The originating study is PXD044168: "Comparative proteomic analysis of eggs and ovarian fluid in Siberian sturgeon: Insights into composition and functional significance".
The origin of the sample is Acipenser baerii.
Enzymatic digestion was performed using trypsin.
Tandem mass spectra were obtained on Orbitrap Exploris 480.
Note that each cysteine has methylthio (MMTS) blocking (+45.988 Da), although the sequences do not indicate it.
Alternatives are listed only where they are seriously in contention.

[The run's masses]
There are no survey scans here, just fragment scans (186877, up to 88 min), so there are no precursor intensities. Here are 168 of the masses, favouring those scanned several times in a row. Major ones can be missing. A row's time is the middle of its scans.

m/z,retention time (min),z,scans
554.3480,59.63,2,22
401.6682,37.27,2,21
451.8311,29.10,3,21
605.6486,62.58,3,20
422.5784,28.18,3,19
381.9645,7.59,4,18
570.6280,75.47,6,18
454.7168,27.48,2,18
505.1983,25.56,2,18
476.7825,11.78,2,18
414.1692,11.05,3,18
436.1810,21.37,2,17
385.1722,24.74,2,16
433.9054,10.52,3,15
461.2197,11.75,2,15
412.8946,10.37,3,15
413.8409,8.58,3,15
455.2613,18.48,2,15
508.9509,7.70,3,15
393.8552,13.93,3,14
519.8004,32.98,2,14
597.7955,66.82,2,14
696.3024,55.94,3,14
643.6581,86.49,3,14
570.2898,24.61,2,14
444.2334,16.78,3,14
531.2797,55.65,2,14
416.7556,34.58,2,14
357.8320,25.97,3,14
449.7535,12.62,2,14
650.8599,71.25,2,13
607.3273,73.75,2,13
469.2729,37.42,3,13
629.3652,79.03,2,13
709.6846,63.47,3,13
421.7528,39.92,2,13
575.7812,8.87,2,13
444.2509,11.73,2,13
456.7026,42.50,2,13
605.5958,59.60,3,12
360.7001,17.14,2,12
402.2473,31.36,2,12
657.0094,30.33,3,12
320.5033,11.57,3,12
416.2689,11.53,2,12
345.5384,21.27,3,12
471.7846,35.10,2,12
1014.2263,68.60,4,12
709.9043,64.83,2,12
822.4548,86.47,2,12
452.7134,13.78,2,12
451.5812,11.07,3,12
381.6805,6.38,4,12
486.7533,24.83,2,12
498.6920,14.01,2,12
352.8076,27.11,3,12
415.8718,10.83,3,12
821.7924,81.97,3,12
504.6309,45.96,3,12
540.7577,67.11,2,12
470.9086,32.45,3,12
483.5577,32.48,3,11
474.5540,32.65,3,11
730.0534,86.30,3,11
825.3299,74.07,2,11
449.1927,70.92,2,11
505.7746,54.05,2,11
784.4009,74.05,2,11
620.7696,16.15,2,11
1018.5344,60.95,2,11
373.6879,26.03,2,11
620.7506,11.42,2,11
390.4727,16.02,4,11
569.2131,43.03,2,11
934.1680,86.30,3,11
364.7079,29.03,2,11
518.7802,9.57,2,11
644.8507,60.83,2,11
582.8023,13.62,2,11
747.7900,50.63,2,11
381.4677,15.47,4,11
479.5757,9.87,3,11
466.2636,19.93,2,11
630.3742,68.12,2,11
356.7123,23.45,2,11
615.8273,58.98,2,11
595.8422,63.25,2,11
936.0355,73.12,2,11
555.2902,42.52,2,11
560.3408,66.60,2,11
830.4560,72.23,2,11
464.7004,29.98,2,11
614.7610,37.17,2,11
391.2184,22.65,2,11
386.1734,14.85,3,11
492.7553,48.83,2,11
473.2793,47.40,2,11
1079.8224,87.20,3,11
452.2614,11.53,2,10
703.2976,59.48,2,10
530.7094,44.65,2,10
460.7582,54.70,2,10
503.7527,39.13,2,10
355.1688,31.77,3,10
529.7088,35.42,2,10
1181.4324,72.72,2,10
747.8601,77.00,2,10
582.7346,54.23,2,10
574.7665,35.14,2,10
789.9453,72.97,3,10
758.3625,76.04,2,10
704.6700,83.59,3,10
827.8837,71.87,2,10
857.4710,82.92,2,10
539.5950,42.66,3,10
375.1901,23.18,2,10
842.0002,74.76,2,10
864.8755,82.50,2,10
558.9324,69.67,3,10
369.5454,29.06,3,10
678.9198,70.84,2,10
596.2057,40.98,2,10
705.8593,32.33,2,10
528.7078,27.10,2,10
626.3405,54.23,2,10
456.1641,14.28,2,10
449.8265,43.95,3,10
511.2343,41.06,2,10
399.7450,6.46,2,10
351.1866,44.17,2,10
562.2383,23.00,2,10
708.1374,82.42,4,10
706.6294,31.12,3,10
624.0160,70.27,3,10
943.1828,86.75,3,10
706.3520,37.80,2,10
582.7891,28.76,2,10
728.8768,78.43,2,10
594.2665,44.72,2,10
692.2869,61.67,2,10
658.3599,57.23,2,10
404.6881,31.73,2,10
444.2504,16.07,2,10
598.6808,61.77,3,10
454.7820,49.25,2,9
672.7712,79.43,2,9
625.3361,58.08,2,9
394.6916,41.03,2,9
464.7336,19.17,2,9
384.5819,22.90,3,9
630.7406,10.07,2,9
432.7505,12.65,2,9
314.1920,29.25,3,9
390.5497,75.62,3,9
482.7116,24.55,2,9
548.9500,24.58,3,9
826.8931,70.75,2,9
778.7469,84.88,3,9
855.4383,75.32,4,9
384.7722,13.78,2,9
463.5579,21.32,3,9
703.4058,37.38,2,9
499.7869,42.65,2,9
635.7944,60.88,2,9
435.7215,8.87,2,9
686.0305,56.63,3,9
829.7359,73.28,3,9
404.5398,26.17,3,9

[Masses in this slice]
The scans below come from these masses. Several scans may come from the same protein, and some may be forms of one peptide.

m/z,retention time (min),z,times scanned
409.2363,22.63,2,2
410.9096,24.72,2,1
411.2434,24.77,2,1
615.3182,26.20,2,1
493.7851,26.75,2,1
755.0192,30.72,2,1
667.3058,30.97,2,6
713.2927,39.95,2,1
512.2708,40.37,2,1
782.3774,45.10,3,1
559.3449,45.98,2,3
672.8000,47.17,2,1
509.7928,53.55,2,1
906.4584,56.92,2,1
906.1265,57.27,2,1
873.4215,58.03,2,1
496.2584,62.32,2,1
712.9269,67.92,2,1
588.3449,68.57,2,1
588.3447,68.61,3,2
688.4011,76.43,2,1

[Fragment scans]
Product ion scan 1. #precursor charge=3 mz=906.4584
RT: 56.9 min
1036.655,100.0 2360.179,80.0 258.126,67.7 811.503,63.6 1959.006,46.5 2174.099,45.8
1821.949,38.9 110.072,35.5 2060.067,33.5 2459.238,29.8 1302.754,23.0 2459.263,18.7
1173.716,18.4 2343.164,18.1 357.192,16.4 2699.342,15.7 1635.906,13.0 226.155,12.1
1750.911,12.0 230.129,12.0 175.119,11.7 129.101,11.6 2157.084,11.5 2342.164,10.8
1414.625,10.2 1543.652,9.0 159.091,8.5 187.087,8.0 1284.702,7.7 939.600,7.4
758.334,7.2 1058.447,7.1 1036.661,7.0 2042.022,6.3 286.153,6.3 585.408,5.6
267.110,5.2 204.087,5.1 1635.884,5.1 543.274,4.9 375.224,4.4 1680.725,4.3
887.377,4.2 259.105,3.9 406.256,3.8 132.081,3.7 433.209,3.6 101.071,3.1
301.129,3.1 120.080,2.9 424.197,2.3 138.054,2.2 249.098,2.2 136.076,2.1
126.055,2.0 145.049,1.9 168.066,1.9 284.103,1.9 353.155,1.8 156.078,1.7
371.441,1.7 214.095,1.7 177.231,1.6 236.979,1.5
Peak identities:
175.119  y1 +R
585.408  y5
811.503  y7 +PE
406.256  y7^2
939.600  y8 +K
1036.655  y9 +P
1173.716  y10 +H
1302.754  y11 +E
1635.884  y14 +FAD
1750.911  y15 +D
1821.949  y16 +A
1959.006  y17 +H
2060.067  y18 +T
2174.099  y19 +N
2360.179  y20 +W
2459.238  y21 +V
258.126  b2 +AW
357.192  b3 +V
543.274  b4 +W
1414.625  b12
1543.652  b13 +E
1680.725  b14 +H
2157.084  y19-17
2342.164  y20-18
2343.164  y20-17
230.129  a2
226.155  int(PK)
249.098  int(EH-18)
267.110  int(EH)
286.153  int(WV)
301.129  int(WN)
353.155  int(NTH)
424.197  int(NTHA)
110.072  Imm-H
120.080  Imm-F
159.091  Imm-W
Matches:
1. AWVWNTHADFADEHPKPELLAIR isolated at M+1 (firm, 99%)

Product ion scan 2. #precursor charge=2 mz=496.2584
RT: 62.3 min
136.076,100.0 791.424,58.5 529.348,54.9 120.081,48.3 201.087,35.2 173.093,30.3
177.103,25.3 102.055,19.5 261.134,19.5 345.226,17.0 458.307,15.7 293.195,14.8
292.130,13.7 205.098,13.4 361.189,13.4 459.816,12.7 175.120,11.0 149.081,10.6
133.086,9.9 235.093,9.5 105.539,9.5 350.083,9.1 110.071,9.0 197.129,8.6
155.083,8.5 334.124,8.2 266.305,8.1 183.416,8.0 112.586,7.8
Peak identities:
175.120  y1 +R
345.226  y3 +LG
458.307  y4 +L
529.348  y5 +A
791.424  y7 +CL
201.087  b2 +AE
350.083  b3 +C
173.093  a2
334.124  int(CLA)
102.055  Imm-E
Matches:
1. AECLALLGR (firm, 99%)

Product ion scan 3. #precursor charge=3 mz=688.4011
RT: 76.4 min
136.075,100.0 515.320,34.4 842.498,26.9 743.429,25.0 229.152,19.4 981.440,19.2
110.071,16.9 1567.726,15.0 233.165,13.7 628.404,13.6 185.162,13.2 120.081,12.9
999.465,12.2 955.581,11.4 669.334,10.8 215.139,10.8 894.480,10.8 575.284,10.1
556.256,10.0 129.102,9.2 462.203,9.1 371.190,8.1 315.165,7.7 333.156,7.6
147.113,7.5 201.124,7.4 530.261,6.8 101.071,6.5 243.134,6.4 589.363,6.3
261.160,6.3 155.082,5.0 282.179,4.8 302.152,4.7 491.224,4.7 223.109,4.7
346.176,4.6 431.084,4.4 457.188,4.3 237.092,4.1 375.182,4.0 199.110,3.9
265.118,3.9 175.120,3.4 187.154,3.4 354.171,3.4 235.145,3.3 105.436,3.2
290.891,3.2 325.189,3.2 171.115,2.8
Peak identities:
147.113  y1 +K
515.320  y5
628.404  y6 +L
743.429  y7 +D
842.498  y8 +V
955.581  y9 +L
261.160  b2 +IF
894.480  b8
129.102  y1-18
201.124  y4-17^2
233.165  a2
110.071  Imm-H
120.081  Imm-F
Matches:
1. IFSPHVVNLTLVDLPGITK (good, 90%)

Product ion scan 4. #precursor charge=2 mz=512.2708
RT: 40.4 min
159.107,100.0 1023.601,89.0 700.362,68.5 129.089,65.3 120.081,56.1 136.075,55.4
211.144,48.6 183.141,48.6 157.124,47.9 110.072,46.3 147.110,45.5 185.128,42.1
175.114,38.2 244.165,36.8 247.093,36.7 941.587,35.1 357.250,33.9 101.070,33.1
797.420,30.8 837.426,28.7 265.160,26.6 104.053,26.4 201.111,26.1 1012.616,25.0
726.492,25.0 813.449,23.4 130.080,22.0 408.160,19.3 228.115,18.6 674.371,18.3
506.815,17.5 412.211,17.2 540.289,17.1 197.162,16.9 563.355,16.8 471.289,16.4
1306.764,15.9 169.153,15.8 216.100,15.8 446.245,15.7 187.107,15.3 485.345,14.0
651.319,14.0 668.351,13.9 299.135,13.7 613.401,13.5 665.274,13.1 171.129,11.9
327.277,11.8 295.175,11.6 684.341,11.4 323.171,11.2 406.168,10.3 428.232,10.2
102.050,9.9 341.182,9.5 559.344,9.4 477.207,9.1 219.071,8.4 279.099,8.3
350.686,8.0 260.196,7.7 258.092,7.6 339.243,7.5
Peak identities:
147.110  y1 +K
559.344  y5
674.371  y6 +D
837.426  y7 +Y
187.107  b2 +SV
136.075  Imm-Y
Matches:
1. SVYDELVAK (good, 90%)

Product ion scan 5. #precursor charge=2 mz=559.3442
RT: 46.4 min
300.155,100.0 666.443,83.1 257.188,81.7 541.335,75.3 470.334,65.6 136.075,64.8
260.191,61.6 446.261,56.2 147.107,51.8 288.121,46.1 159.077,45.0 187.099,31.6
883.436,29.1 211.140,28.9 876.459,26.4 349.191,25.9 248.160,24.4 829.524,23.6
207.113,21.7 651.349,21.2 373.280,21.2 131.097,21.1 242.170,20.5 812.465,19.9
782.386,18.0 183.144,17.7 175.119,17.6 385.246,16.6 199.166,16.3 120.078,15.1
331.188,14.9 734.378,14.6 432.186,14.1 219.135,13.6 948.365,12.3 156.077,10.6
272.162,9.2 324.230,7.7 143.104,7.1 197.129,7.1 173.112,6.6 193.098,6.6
Peak identities:
175.119  y1 +R
159.077  b2 +GT
272.162  b3 +I
541.335  b5 +RL
Matches:
1. GTIRLLMRR isolated at M+2 (speculative, 25%)

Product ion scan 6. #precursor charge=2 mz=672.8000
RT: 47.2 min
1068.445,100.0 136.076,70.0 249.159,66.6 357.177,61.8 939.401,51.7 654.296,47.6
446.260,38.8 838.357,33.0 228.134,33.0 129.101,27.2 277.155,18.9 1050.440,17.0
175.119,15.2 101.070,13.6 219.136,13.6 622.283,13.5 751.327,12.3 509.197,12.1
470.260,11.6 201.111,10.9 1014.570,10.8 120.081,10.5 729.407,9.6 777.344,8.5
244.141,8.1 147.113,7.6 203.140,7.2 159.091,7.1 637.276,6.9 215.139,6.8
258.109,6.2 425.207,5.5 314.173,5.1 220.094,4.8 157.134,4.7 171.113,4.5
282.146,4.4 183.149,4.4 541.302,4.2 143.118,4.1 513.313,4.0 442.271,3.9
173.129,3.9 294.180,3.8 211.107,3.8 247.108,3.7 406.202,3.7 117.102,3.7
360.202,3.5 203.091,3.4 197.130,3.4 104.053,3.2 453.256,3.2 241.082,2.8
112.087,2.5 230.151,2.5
Peak identities:
175.119  y1 +R
360.202  y4 +GGA
509.197  y5 +C
622.283  y6 +L
751.327  y7 +E
838.357  y8 +S
939.401  y9 +T
1068.445  y10 +E
277.155  b2 +YI
406.202  b3 +E
1050.440  y10-18
249.159  a2
112.087  Imm-R-17
136.076  Imm-Y
Matches:
1. YIETSELCGGAR (firm, 99%)

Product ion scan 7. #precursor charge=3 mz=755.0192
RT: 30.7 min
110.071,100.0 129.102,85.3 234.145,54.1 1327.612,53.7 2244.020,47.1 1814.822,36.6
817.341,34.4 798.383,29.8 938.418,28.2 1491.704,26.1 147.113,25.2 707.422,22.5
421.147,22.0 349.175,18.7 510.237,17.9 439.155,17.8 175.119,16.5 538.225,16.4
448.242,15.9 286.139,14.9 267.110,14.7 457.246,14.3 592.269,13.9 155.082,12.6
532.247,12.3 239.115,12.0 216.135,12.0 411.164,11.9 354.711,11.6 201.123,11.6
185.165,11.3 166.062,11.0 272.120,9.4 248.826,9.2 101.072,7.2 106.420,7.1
Peak identities:
147.113  y1 +K
234.145  y2 +S
349.175  y3 +D
448.242  y4 +V
1327.612  y13
439.155  b4
538.225  b5 +V
798.383  b7 +LF
1814.822  b17
129.102  y1-18
216.135  y2-18
421.147  b4-18
592.269  b10-18^2
411.164  a4
239.115  int(HE-28)
267.110  int(HE)
286.139  int(DIG)
110.071  Imm-H
Matches:
1. EGDHVLFHHEGGVDIGDVDSK isolated at M+1 (good, 90%)

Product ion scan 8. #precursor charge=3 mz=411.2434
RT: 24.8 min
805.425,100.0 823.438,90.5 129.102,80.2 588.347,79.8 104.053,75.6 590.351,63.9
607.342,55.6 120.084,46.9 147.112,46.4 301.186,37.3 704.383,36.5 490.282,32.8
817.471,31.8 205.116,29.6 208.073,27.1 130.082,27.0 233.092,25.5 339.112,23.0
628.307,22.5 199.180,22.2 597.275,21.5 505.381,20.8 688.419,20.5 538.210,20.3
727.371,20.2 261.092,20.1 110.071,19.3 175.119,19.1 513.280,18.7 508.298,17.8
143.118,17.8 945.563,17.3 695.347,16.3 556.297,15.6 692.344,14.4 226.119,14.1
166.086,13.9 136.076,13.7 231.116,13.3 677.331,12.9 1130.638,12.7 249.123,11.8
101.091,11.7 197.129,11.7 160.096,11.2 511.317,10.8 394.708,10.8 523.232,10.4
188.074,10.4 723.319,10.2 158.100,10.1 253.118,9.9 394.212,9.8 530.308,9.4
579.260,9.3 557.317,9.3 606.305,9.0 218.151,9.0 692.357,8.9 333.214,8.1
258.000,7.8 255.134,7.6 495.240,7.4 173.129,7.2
Peak identities:
147.112  y1 +K
333.214  y3 +SV
704.383  y6 +EEL
817.471  y7 +L
945.563  y8 +K
530.308  y9^2 +N
1130.638  y10 +A
129.102  y1-18
557.317  y10-17^2
143.118  a2
Matches:
1. VANKLEELSVK isolated at M+2 (good, 90%)

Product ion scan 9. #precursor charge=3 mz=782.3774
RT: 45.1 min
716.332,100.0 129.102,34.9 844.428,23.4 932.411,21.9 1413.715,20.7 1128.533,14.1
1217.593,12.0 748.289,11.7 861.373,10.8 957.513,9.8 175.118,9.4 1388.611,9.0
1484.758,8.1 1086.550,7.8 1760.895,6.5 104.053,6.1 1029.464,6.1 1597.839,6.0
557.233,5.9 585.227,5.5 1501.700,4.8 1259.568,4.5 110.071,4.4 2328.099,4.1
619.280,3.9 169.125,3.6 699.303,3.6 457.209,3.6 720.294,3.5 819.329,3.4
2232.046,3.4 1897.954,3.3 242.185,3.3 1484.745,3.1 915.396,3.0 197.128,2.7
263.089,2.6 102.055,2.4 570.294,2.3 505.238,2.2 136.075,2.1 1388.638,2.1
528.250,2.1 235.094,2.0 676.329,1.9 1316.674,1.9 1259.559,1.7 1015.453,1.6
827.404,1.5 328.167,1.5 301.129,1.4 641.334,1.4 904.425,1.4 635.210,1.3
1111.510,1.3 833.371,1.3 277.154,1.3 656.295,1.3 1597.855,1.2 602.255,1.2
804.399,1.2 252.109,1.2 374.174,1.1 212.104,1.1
Peak identities:
175.118  y1 +R
505.238  y5
619.280  y6 +N
716.332  y7 +P
844.428  y8 +K
957.513  y9 +L
1086.550  y10 +E
1217.593  y11 +M
1316.674  y12 +V
1413.715  y13 +P
1484.758  y14 +A
1597.839  y15 +I
1760.895  y16 +Y
1897.954  y17 +H
2232.046  y20 +CAN
263.089  b2 +IC
585.227  b5 +ANH
748.289  b6 +Y
861.373  b7 +I
932.411  b8 +A
1029.464  b9 +P
1128.533  b10 +V
1259.568  b11 +M
1388.611  b12 +E
1501.700  b13 +L
602.255  y6-17
699.303  y7-17
827.404  y8-17
915.396  b8-17
1111.510  b10-17
235.094  a2
557.233  a5
720.294  a6
197.128  int(PV)
212.104  int(PN)
242.185  int(LK)
252.109  int(NH)
277.154  int(YI)
301.129  int(HY)
328.167  int(PVM)
374.174  int(MEL)
457.209  int(PVME)
570.294  int(PVMEL)
102.055  Imm-E
104.053  Imm-M
110.071  Imm-H
136.075  Imm-Y
Matches:
1. ICANHYIAPVMELKPNAGSDR (firm, 99%)

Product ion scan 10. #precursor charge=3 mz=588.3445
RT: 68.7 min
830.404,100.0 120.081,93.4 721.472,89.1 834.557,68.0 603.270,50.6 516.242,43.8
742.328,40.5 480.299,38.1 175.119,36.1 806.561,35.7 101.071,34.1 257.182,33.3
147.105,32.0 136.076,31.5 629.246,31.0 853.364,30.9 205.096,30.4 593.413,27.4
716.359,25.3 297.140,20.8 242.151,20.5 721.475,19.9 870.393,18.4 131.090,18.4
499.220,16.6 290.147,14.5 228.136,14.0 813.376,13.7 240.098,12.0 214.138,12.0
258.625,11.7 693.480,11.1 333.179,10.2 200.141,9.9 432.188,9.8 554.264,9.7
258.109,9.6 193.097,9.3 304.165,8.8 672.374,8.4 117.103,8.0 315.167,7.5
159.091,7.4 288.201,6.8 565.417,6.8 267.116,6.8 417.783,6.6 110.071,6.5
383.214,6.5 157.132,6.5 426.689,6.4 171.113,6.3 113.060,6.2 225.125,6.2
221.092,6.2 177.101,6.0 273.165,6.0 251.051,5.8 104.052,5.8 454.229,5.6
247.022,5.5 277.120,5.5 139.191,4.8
Peak identities:
175.119  y1 +R
290.147  y2 +D
516.242  y4 +PE
258.625  y4^2
603.270  y5 +S
716.359  y6 +L
830.404  y7 +N
593.413  b5
721.472  b6 +Q
834.557  b7 +L
417.783  b7^2
499.220  y4-17
813.376  y7-17
565.417  a5
693.480  a6
806.561  a7
315.167  int(NLS)
101.071  Imm-Q
Matches:
1. RPLILQLVNLSPEDR (firm, 99%)

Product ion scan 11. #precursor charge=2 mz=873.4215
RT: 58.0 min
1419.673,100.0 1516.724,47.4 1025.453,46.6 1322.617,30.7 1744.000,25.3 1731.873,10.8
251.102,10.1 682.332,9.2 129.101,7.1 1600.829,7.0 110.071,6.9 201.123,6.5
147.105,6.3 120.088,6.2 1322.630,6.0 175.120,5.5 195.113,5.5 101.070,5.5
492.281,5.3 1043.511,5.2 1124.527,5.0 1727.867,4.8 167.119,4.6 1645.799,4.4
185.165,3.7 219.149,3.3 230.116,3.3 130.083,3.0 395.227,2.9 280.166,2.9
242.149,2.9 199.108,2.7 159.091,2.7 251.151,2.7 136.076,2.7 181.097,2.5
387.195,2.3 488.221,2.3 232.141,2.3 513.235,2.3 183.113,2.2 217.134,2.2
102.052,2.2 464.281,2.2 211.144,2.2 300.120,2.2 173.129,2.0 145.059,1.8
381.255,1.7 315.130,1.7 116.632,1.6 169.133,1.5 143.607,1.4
Peak identities:
175.120  y1 +R
682.332  y5
1025.453  y8 +PMD
513.235  y8^2
1124.527  y9 +V
1322.617  y11 +PT
1419.673  y12 +P
1516.724  y13 +P
201.123  a2
167.119  int(PP-28)
181.097  int(PT-18)
195.113  int(PP)
199.108  int(PT)
251.102  int(YS)
395.227  int(PPTV)
492.281  int(PPPTV)
136.076  Imm-Y
159.091  Imm-W
Matches:
1. EVPPPTVPMDYSWAR isolated at M+1 (firm, 99%)

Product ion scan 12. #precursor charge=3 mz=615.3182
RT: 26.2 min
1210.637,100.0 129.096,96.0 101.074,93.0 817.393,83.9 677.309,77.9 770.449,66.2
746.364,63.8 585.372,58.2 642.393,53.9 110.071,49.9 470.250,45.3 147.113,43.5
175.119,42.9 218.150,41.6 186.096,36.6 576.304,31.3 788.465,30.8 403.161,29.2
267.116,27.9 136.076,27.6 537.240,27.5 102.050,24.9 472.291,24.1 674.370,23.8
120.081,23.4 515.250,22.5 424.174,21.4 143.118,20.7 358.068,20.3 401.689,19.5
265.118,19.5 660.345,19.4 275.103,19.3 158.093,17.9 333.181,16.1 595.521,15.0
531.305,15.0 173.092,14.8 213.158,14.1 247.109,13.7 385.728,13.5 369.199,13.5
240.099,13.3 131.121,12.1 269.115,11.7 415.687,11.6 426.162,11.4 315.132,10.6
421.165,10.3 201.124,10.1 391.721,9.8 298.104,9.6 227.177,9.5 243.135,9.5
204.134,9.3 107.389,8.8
Peak identities:
175.119  y1 +R
369.199  y3 +GH
470.250  y4 +T
746.364  y6 +EF
817.393  y7 +A
472.291  b4
585.372  b5 +L
642.393  b6 +G
770.449  b7 +Q
385.728  b7^2
158.093  y1-17
315.132  int(GQE)
110.071  Imm-H
120.081  Imm-F
Matches:
1. RLTTLGQEQAEFTGHR (firm, 99%)

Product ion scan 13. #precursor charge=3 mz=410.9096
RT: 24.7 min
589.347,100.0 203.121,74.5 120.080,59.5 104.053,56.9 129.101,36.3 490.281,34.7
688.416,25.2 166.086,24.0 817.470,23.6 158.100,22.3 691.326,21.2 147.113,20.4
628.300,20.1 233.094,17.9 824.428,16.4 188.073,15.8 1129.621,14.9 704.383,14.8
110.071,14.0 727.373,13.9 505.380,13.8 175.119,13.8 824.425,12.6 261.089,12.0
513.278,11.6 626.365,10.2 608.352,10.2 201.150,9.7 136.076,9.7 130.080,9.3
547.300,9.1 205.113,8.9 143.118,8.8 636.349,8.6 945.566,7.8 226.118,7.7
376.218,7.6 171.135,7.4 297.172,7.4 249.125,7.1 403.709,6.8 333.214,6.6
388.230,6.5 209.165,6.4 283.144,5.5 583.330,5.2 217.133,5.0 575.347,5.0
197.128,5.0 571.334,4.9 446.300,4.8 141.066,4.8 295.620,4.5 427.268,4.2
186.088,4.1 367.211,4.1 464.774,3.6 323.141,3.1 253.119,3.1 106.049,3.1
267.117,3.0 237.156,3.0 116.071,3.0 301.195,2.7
Peak identities:
147.113  y1 +K
333.214  y3 +SV
446.300  y4 +L
575.347  y5 +E
704.383  y6 +E
817.470  y7 +L
945.566  y8 +K
129.101  y1-18
464.774  y8-17^2
143.118  a2
Matches:
1. VANKLEELSVK isolated at M+1 (good, 90%)

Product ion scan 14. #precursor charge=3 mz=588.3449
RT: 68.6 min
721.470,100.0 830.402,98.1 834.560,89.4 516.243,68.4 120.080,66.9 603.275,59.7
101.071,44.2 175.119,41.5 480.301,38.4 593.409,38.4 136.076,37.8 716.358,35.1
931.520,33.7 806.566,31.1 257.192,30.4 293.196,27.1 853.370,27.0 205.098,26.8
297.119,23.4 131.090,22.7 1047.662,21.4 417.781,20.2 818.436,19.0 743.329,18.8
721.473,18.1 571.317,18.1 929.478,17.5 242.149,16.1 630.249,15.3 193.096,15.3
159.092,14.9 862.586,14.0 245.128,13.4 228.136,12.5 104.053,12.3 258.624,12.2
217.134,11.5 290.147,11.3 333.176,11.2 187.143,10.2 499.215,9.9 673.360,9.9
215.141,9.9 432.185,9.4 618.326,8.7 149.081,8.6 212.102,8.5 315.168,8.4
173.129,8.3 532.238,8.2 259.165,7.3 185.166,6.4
Same precursor as scan 10 and at about the same time. The peaks in common include that scan's b7^2, y1, y2, y4, y4^2, y5, y6 and y7.
Peak identities:
175.119  y1 +R
290.147  y2 +D
516.243  y4 +PE
258.624  y4^2
603.275  y5 +S
716.358  y6 +L
830.402  y7 +N
929.478  y8 +V
593.409  b5
721.473  b6 +Q
834.560  b7 +L
417.781  b7^2
1047.662  b9 +VN
499.215  y4-17
806.566  a7
228.136  int(NL)
242.149  int(LQ)
315.168  int(NLS)
101.071  Imm-Q
Matches:
1. RPLILQLVNLSPEDR (firm, 99%)

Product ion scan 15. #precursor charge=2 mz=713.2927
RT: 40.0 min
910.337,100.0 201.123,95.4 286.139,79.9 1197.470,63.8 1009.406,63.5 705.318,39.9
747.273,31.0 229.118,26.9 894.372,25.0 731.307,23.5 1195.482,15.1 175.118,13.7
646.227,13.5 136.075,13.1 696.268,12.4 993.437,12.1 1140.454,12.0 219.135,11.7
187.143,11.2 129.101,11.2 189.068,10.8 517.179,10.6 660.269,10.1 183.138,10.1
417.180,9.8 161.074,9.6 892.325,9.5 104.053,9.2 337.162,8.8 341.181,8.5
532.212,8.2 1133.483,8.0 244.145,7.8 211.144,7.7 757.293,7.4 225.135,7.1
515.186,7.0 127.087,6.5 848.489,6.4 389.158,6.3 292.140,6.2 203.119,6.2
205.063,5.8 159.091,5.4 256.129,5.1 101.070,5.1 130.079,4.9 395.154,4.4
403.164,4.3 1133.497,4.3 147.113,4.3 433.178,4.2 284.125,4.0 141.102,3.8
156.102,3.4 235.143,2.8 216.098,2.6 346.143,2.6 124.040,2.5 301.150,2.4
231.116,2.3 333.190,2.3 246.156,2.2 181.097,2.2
Peak identities:
175.118  y1 +R
246.156  y2 +A
395.154  y3 +C
660.269  y5 +QH
731.307  y6 +A
1009.406  y8 +DY
1140.454  y9 +M
1197.470  y10 +G
229.118  b2 +DI
286.139  b3 +G
417.180  b4 +M
532.212  b5 +D
894.372  b8 +YAQ
515.186  y4-17
201.123  a2
161.074  int(GM-28)
189.068  int(GM)
337.162  int(AQH)
101.070  Imm-Q
104.053  Imm-M
136.075  Imm-Y
Matches:
1. DIGMDYAQHCAR (fair, 75%)

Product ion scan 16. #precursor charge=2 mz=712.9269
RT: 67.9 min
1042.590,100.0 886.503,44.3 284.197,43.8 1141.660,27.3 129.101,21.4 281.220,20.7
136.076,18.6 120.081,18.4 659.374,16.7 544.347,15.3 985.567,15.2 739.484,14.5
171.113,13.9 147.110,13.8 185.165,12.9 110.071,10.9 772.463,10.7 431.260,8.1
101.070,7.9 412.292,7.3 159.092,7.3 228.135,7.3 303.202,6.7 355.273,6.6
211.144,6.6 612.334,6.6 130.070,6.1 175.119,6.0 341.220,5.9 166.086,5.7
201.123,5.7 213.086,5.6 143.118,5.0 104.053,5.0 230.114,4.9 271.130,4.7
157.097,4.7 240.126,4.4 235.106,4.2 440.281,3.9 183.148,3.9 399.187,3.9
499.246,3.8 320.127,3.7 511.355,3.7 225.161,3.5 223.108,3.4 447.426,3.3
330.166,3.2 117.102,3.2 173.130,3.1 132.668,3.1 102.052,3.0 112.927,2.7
Peak identities:
303.202  y3 +GVK
431.260  y4 +Q
544.347  y5 +L
659.374  y6 +D
772.463  y7 +L
886.503  y8 +N
985.567  y9 +V
1042.590  y10 +G
1141.660  y11 +V
171.113  b2 +LG
284.197  b3 +L
129.101  y1-18
143.118  a2
157.097  int(VG)
228.135  int(NL)
101.070  Imm-Q
Matches:
1. LGLVGVNLDLQGVK (firm, 99%)

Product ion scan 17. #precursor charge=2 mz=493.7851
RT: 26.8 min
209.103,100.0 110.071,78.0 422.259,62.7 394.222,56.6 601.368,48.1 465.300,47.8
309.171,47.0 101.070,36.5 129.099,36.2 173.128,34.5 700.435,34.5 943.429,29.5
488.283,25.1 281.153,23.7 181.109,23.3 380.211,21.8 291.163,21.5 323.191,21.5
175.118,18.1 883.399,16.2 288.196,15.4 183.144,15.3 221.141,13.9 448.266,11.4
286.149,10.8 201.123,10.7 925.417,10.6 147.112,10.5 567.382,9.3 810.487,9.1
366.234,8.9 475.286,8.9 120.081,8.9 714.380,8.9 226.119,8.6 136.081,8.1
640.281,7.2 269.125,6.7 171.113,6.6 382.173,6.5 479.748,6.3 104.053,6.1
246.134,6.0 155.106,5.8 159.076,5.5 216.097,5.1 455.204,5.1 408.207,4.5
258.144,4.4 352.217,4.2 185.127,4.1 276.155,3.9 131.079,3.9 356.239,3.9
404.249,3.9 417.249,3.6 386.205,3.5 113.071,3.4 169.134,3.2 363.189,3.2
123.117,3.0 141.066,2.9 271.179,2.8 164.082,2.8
Peak identities:
175.118  y1 +R
417.249  y3 +EI
488.283  y4 +A
601.368  y5 +I
700.435  y6 +V
159.076  b2 +AS
386.205  b4 +QV
271.179  y2-17
810.487  y7-18
141.066  b2-18
269.125  b3-18
131.079  a2
101.070  Imm-Q
Matches:
1. ASQVIAEIR (firm, 99%)

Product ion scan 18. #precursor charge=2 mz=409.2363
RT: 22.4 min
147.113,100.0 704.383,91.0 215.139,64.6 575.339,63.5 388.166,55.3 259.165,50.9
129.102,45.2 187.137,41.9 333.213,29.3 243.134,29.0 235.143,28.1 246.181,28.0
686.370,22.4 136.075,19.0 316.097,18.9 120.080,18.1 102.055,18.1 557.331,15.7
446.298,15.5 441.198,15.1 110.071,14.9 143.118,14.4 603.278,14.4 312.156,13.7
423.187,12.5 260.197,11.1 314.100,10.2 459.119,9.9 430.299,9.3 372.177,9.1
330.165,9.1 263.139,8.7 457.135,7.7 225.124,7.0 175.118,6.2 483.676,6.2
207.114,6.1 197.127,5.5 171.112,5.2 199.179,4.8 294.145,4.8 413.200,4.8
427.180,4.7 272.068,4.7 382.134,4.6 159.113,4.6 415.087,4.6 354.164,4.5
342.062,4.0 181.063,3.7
Peak identities:
147.113  y1 +K
246.181  y2 +V
333.213  y3 +S
446.298  y4 +L
575.339  y5 +E
704.383  y6 +E
243.134  b2 +LE
372.177  b3 +E
129.102  y1-18
557.331  y5-18
686.370  y6-18
225.124  b2-18
354.164  b3-18
215.139  a2
312.156  int(ELS-18)
330.165  int(ELS)
102.055  Imm-E
Matches:
1. LEELSVK (firm, 99%)

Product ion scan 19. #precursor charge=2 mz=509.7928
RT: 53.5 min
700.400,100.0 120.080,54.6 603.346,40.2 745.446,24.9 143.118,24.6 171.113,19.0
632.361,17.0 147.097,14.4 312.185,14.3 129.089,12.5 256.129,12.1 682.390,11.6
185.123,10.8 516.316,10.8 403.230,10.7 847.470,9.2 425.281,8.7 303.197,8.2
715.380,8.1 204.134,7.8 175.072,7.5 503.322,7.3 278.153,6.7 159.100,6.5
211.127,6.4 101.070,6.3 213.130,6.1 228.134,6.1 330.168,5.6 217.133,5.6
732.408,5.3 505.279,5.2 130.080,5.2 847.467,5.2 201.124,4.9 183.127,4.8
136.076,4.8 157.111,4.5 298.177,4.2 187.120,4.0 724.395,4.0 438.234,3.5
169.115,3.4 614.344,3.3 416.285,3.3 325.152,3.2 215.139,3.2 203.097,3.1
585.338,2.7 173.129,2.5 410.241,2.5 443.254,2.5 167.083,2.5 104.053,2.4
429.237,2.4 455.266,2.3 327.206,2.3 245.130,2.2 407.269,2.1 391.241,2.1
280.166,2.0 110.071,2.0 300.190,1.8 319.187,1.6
Peak identities:
204.134  y2 +GK
303.197  y3 +V
416.285  y4 +L
503.322  y5 +S
632.361  y6 +E
745.446  y7 +L
175.072  b2 +SS
614.344  y6-18
256.129  b3-18
Matches:
1. SSVLESLVGK (firm, 99%)

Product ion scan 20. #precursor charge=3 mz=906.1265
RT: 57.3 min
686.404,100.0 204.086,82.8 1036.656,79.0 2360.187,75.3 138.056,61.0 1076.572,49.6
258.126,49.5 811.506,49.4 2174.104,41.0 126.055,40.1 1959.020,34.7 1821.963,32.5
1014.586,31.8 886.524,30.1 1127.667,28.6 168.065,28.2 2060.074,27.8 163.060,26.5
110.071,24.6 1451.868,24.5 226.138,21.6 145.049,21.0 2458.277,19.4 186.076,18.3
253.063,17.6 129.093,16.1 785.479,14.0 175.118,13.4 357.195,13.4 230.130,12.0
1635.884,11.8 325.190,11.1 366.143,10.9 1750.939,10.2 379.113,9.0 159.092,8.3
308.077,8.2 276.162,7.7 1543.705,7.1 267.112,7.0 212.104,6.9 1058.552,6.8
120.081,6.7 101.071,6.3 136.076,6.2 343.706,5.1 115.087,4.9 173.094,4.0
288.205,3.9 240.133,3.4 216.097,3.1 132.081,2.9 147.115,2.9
Peak identities:
175.118  y1 +R
288.205  y2 +I
811.506  y7
1036.656  y9 +PK
1635.884  y14
1750.939  y15 +D
1821.963  y16 +A
1959.020  y17 +H
2060.074  y18 +T
2174.104  y19 +N
2360.187  y20 +W
258.126  b2 +AW
357.195  b3 +V
230.130  a2
110.071  Imm-H
120.081  Imm-F
159.092  Imm-W
Matches:
1. AWVWNTHADFADEHPKPELLAIR (firm, 99%)

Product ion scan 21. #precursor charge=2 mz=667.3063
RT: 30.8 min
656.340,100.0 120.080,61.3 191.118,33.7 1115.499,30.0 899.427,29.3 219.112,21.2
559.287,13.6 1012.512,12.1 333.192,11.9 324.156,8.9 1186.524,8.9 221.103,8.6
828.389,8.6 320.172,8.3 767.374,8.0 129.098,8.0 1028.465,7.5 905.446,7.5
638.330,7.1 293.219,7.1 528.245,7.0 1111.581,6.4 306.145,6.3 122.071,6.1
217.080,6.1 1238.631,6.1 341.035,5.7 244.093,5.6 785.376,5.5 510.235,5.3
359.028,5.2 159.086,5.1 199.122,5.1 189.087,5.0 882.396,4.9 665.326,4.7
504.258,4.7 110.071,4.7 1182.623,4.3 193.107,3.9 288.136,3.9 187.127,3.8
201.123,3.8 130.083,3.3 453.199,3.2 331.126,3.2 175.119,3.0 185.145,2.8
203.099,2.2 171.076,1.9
Peak identities:
333.192  y2 +WK
559.287  y4 +PE
656.340  y5 +P
785.376  y6 +E
899.427  y7 +N
1028.465  y8 +E
1115.499  y9 +S
219.112  b2 +FA
306.145  b3 +S
638.330  y5-18
767.374  y6-18
882.396  y7-17
288.136  b3-18
191.118  a2
189.087  int(SE-28)
217.080  int(SE)
244.093  int(EN)
324.156  int(EPP)
331.126  int(SEN)
453.199  int(EPPE)
510.235  int(PPEW)
120.080  Imm-F
Matches:
1. FASENEPPEWK (firm, 99%)

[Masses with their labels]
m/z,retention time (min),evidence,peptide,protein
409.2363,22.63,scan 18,LEELSVK,Ran-specific GTPase-activating protein (A0A444V0S2)
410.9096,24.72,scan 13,VANKLEELSVK isolated at M+1,Ran-specific GTPase-activating protein (A0A444V0S2)
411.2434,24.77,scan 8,VANKLEELSVK isolated at M+2,Ran-specific GTPase-activating protein (A0A444V0S2)
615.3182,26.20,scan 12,RLTTLGQEQAEFTGHR,Ran-specific GTPase-activating protein (A0A444V0S2)
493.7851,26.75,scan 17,ASQVIAEIR,Dynamin-1-like protein (A0A444UDH4)
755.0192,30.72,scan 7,EGDHVLFHHEGGVDIGDVDSK isolated at M+1,ATP-citrate synthase (A0A444ULR0)
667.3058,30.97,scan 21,FASENEPPEWK,Ran-specific GTPase-activating protein (A0A444V0S2)
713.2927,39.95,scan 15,DIGMDYAQHCAR (uncertain),-
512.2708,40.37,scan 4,SVYDELVAK,ATP-citrate synthase (A0A444ULR0)
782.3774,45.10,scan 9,ICANHYIAPVMELKPNAGSDR,Ran-specific GTPase-activating protein (A0A444V0S2)
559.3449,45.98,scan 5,GTIRLLMRR isolated at M+2 (only a guess),"Ran-specific GTPase-activating protein (A0A444V0S2), if the peptide is right"
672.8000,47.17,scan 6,YIETSELCGGAR,Dynamin-1-like protein (A0A444UDH4)
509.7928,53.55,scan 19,SSVLESLVGK,Dynamin-1-like protein (A0A444UDH4)
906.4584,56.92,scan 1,AWVWNTHADFADEHPKPELLAIR isolated at M+1,Ran-specific GTPase-activating protein (A0A444V0S2)
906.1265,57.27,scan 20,AWVWNTHADFADEHPKPELLAIR,Ran-specific GTPase-activating protein (A0A444V0S2)
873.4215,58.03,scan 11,EVPPPTVPMDYSWAR isolated at M+1,ATP-citrate synthase (A0A444ULR0)
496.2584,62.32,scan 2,AECLALLGR,ATP-citrate synthase (A0A444ULR0)
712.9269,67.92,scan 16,LGLVGVNLDLQGVK,ATP-citrate synthase (A0A444ULR0)
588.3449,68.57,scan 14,RPLILQLVNLSPEDR,Dynamin-1-like protein (A0A444UDH4)
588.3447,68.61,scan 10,RPLILQLVNLSPEDR,Dynamin-1-like protein (A0A444UDH4)
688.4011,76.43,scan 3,IFSPHVVNLTLVDLPGITK,Dynamin-1-like protein (A0A444UDH4)

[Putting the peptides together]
- Scans 1, 8, 9, 12, 13, 18, 20 and 21: 6 peptides of Ran-specific GTPase-activating protein (EOD39_18419, A0A444V0S2, Acipenser ruthenus). These scans cover residues 133-148, 224-234, 264-307 and 341-351 of its 383 residues. Scan 5 may belong here too.
- Scans 2, 4, 7, 11 and 16: 5 peptides of ATP-citrate synthase (EOD39_3678, A0A444ULR0, Acipenser ruthenus). These scans cover residues 181-189, 544-557, 603-623, 1265-1273 and 1281-1295 of its 1567 residues.
- Scans 3, 6, 10, 14, 17 and 19: 5 peptides of Dynamin-1-like protein (EOD39_5633, A0A444UDH4, Acipenser ruthenus). These scans cover residues 39-48, 61-75, 134-152, 354-365 and 628-636 of its 641 residues.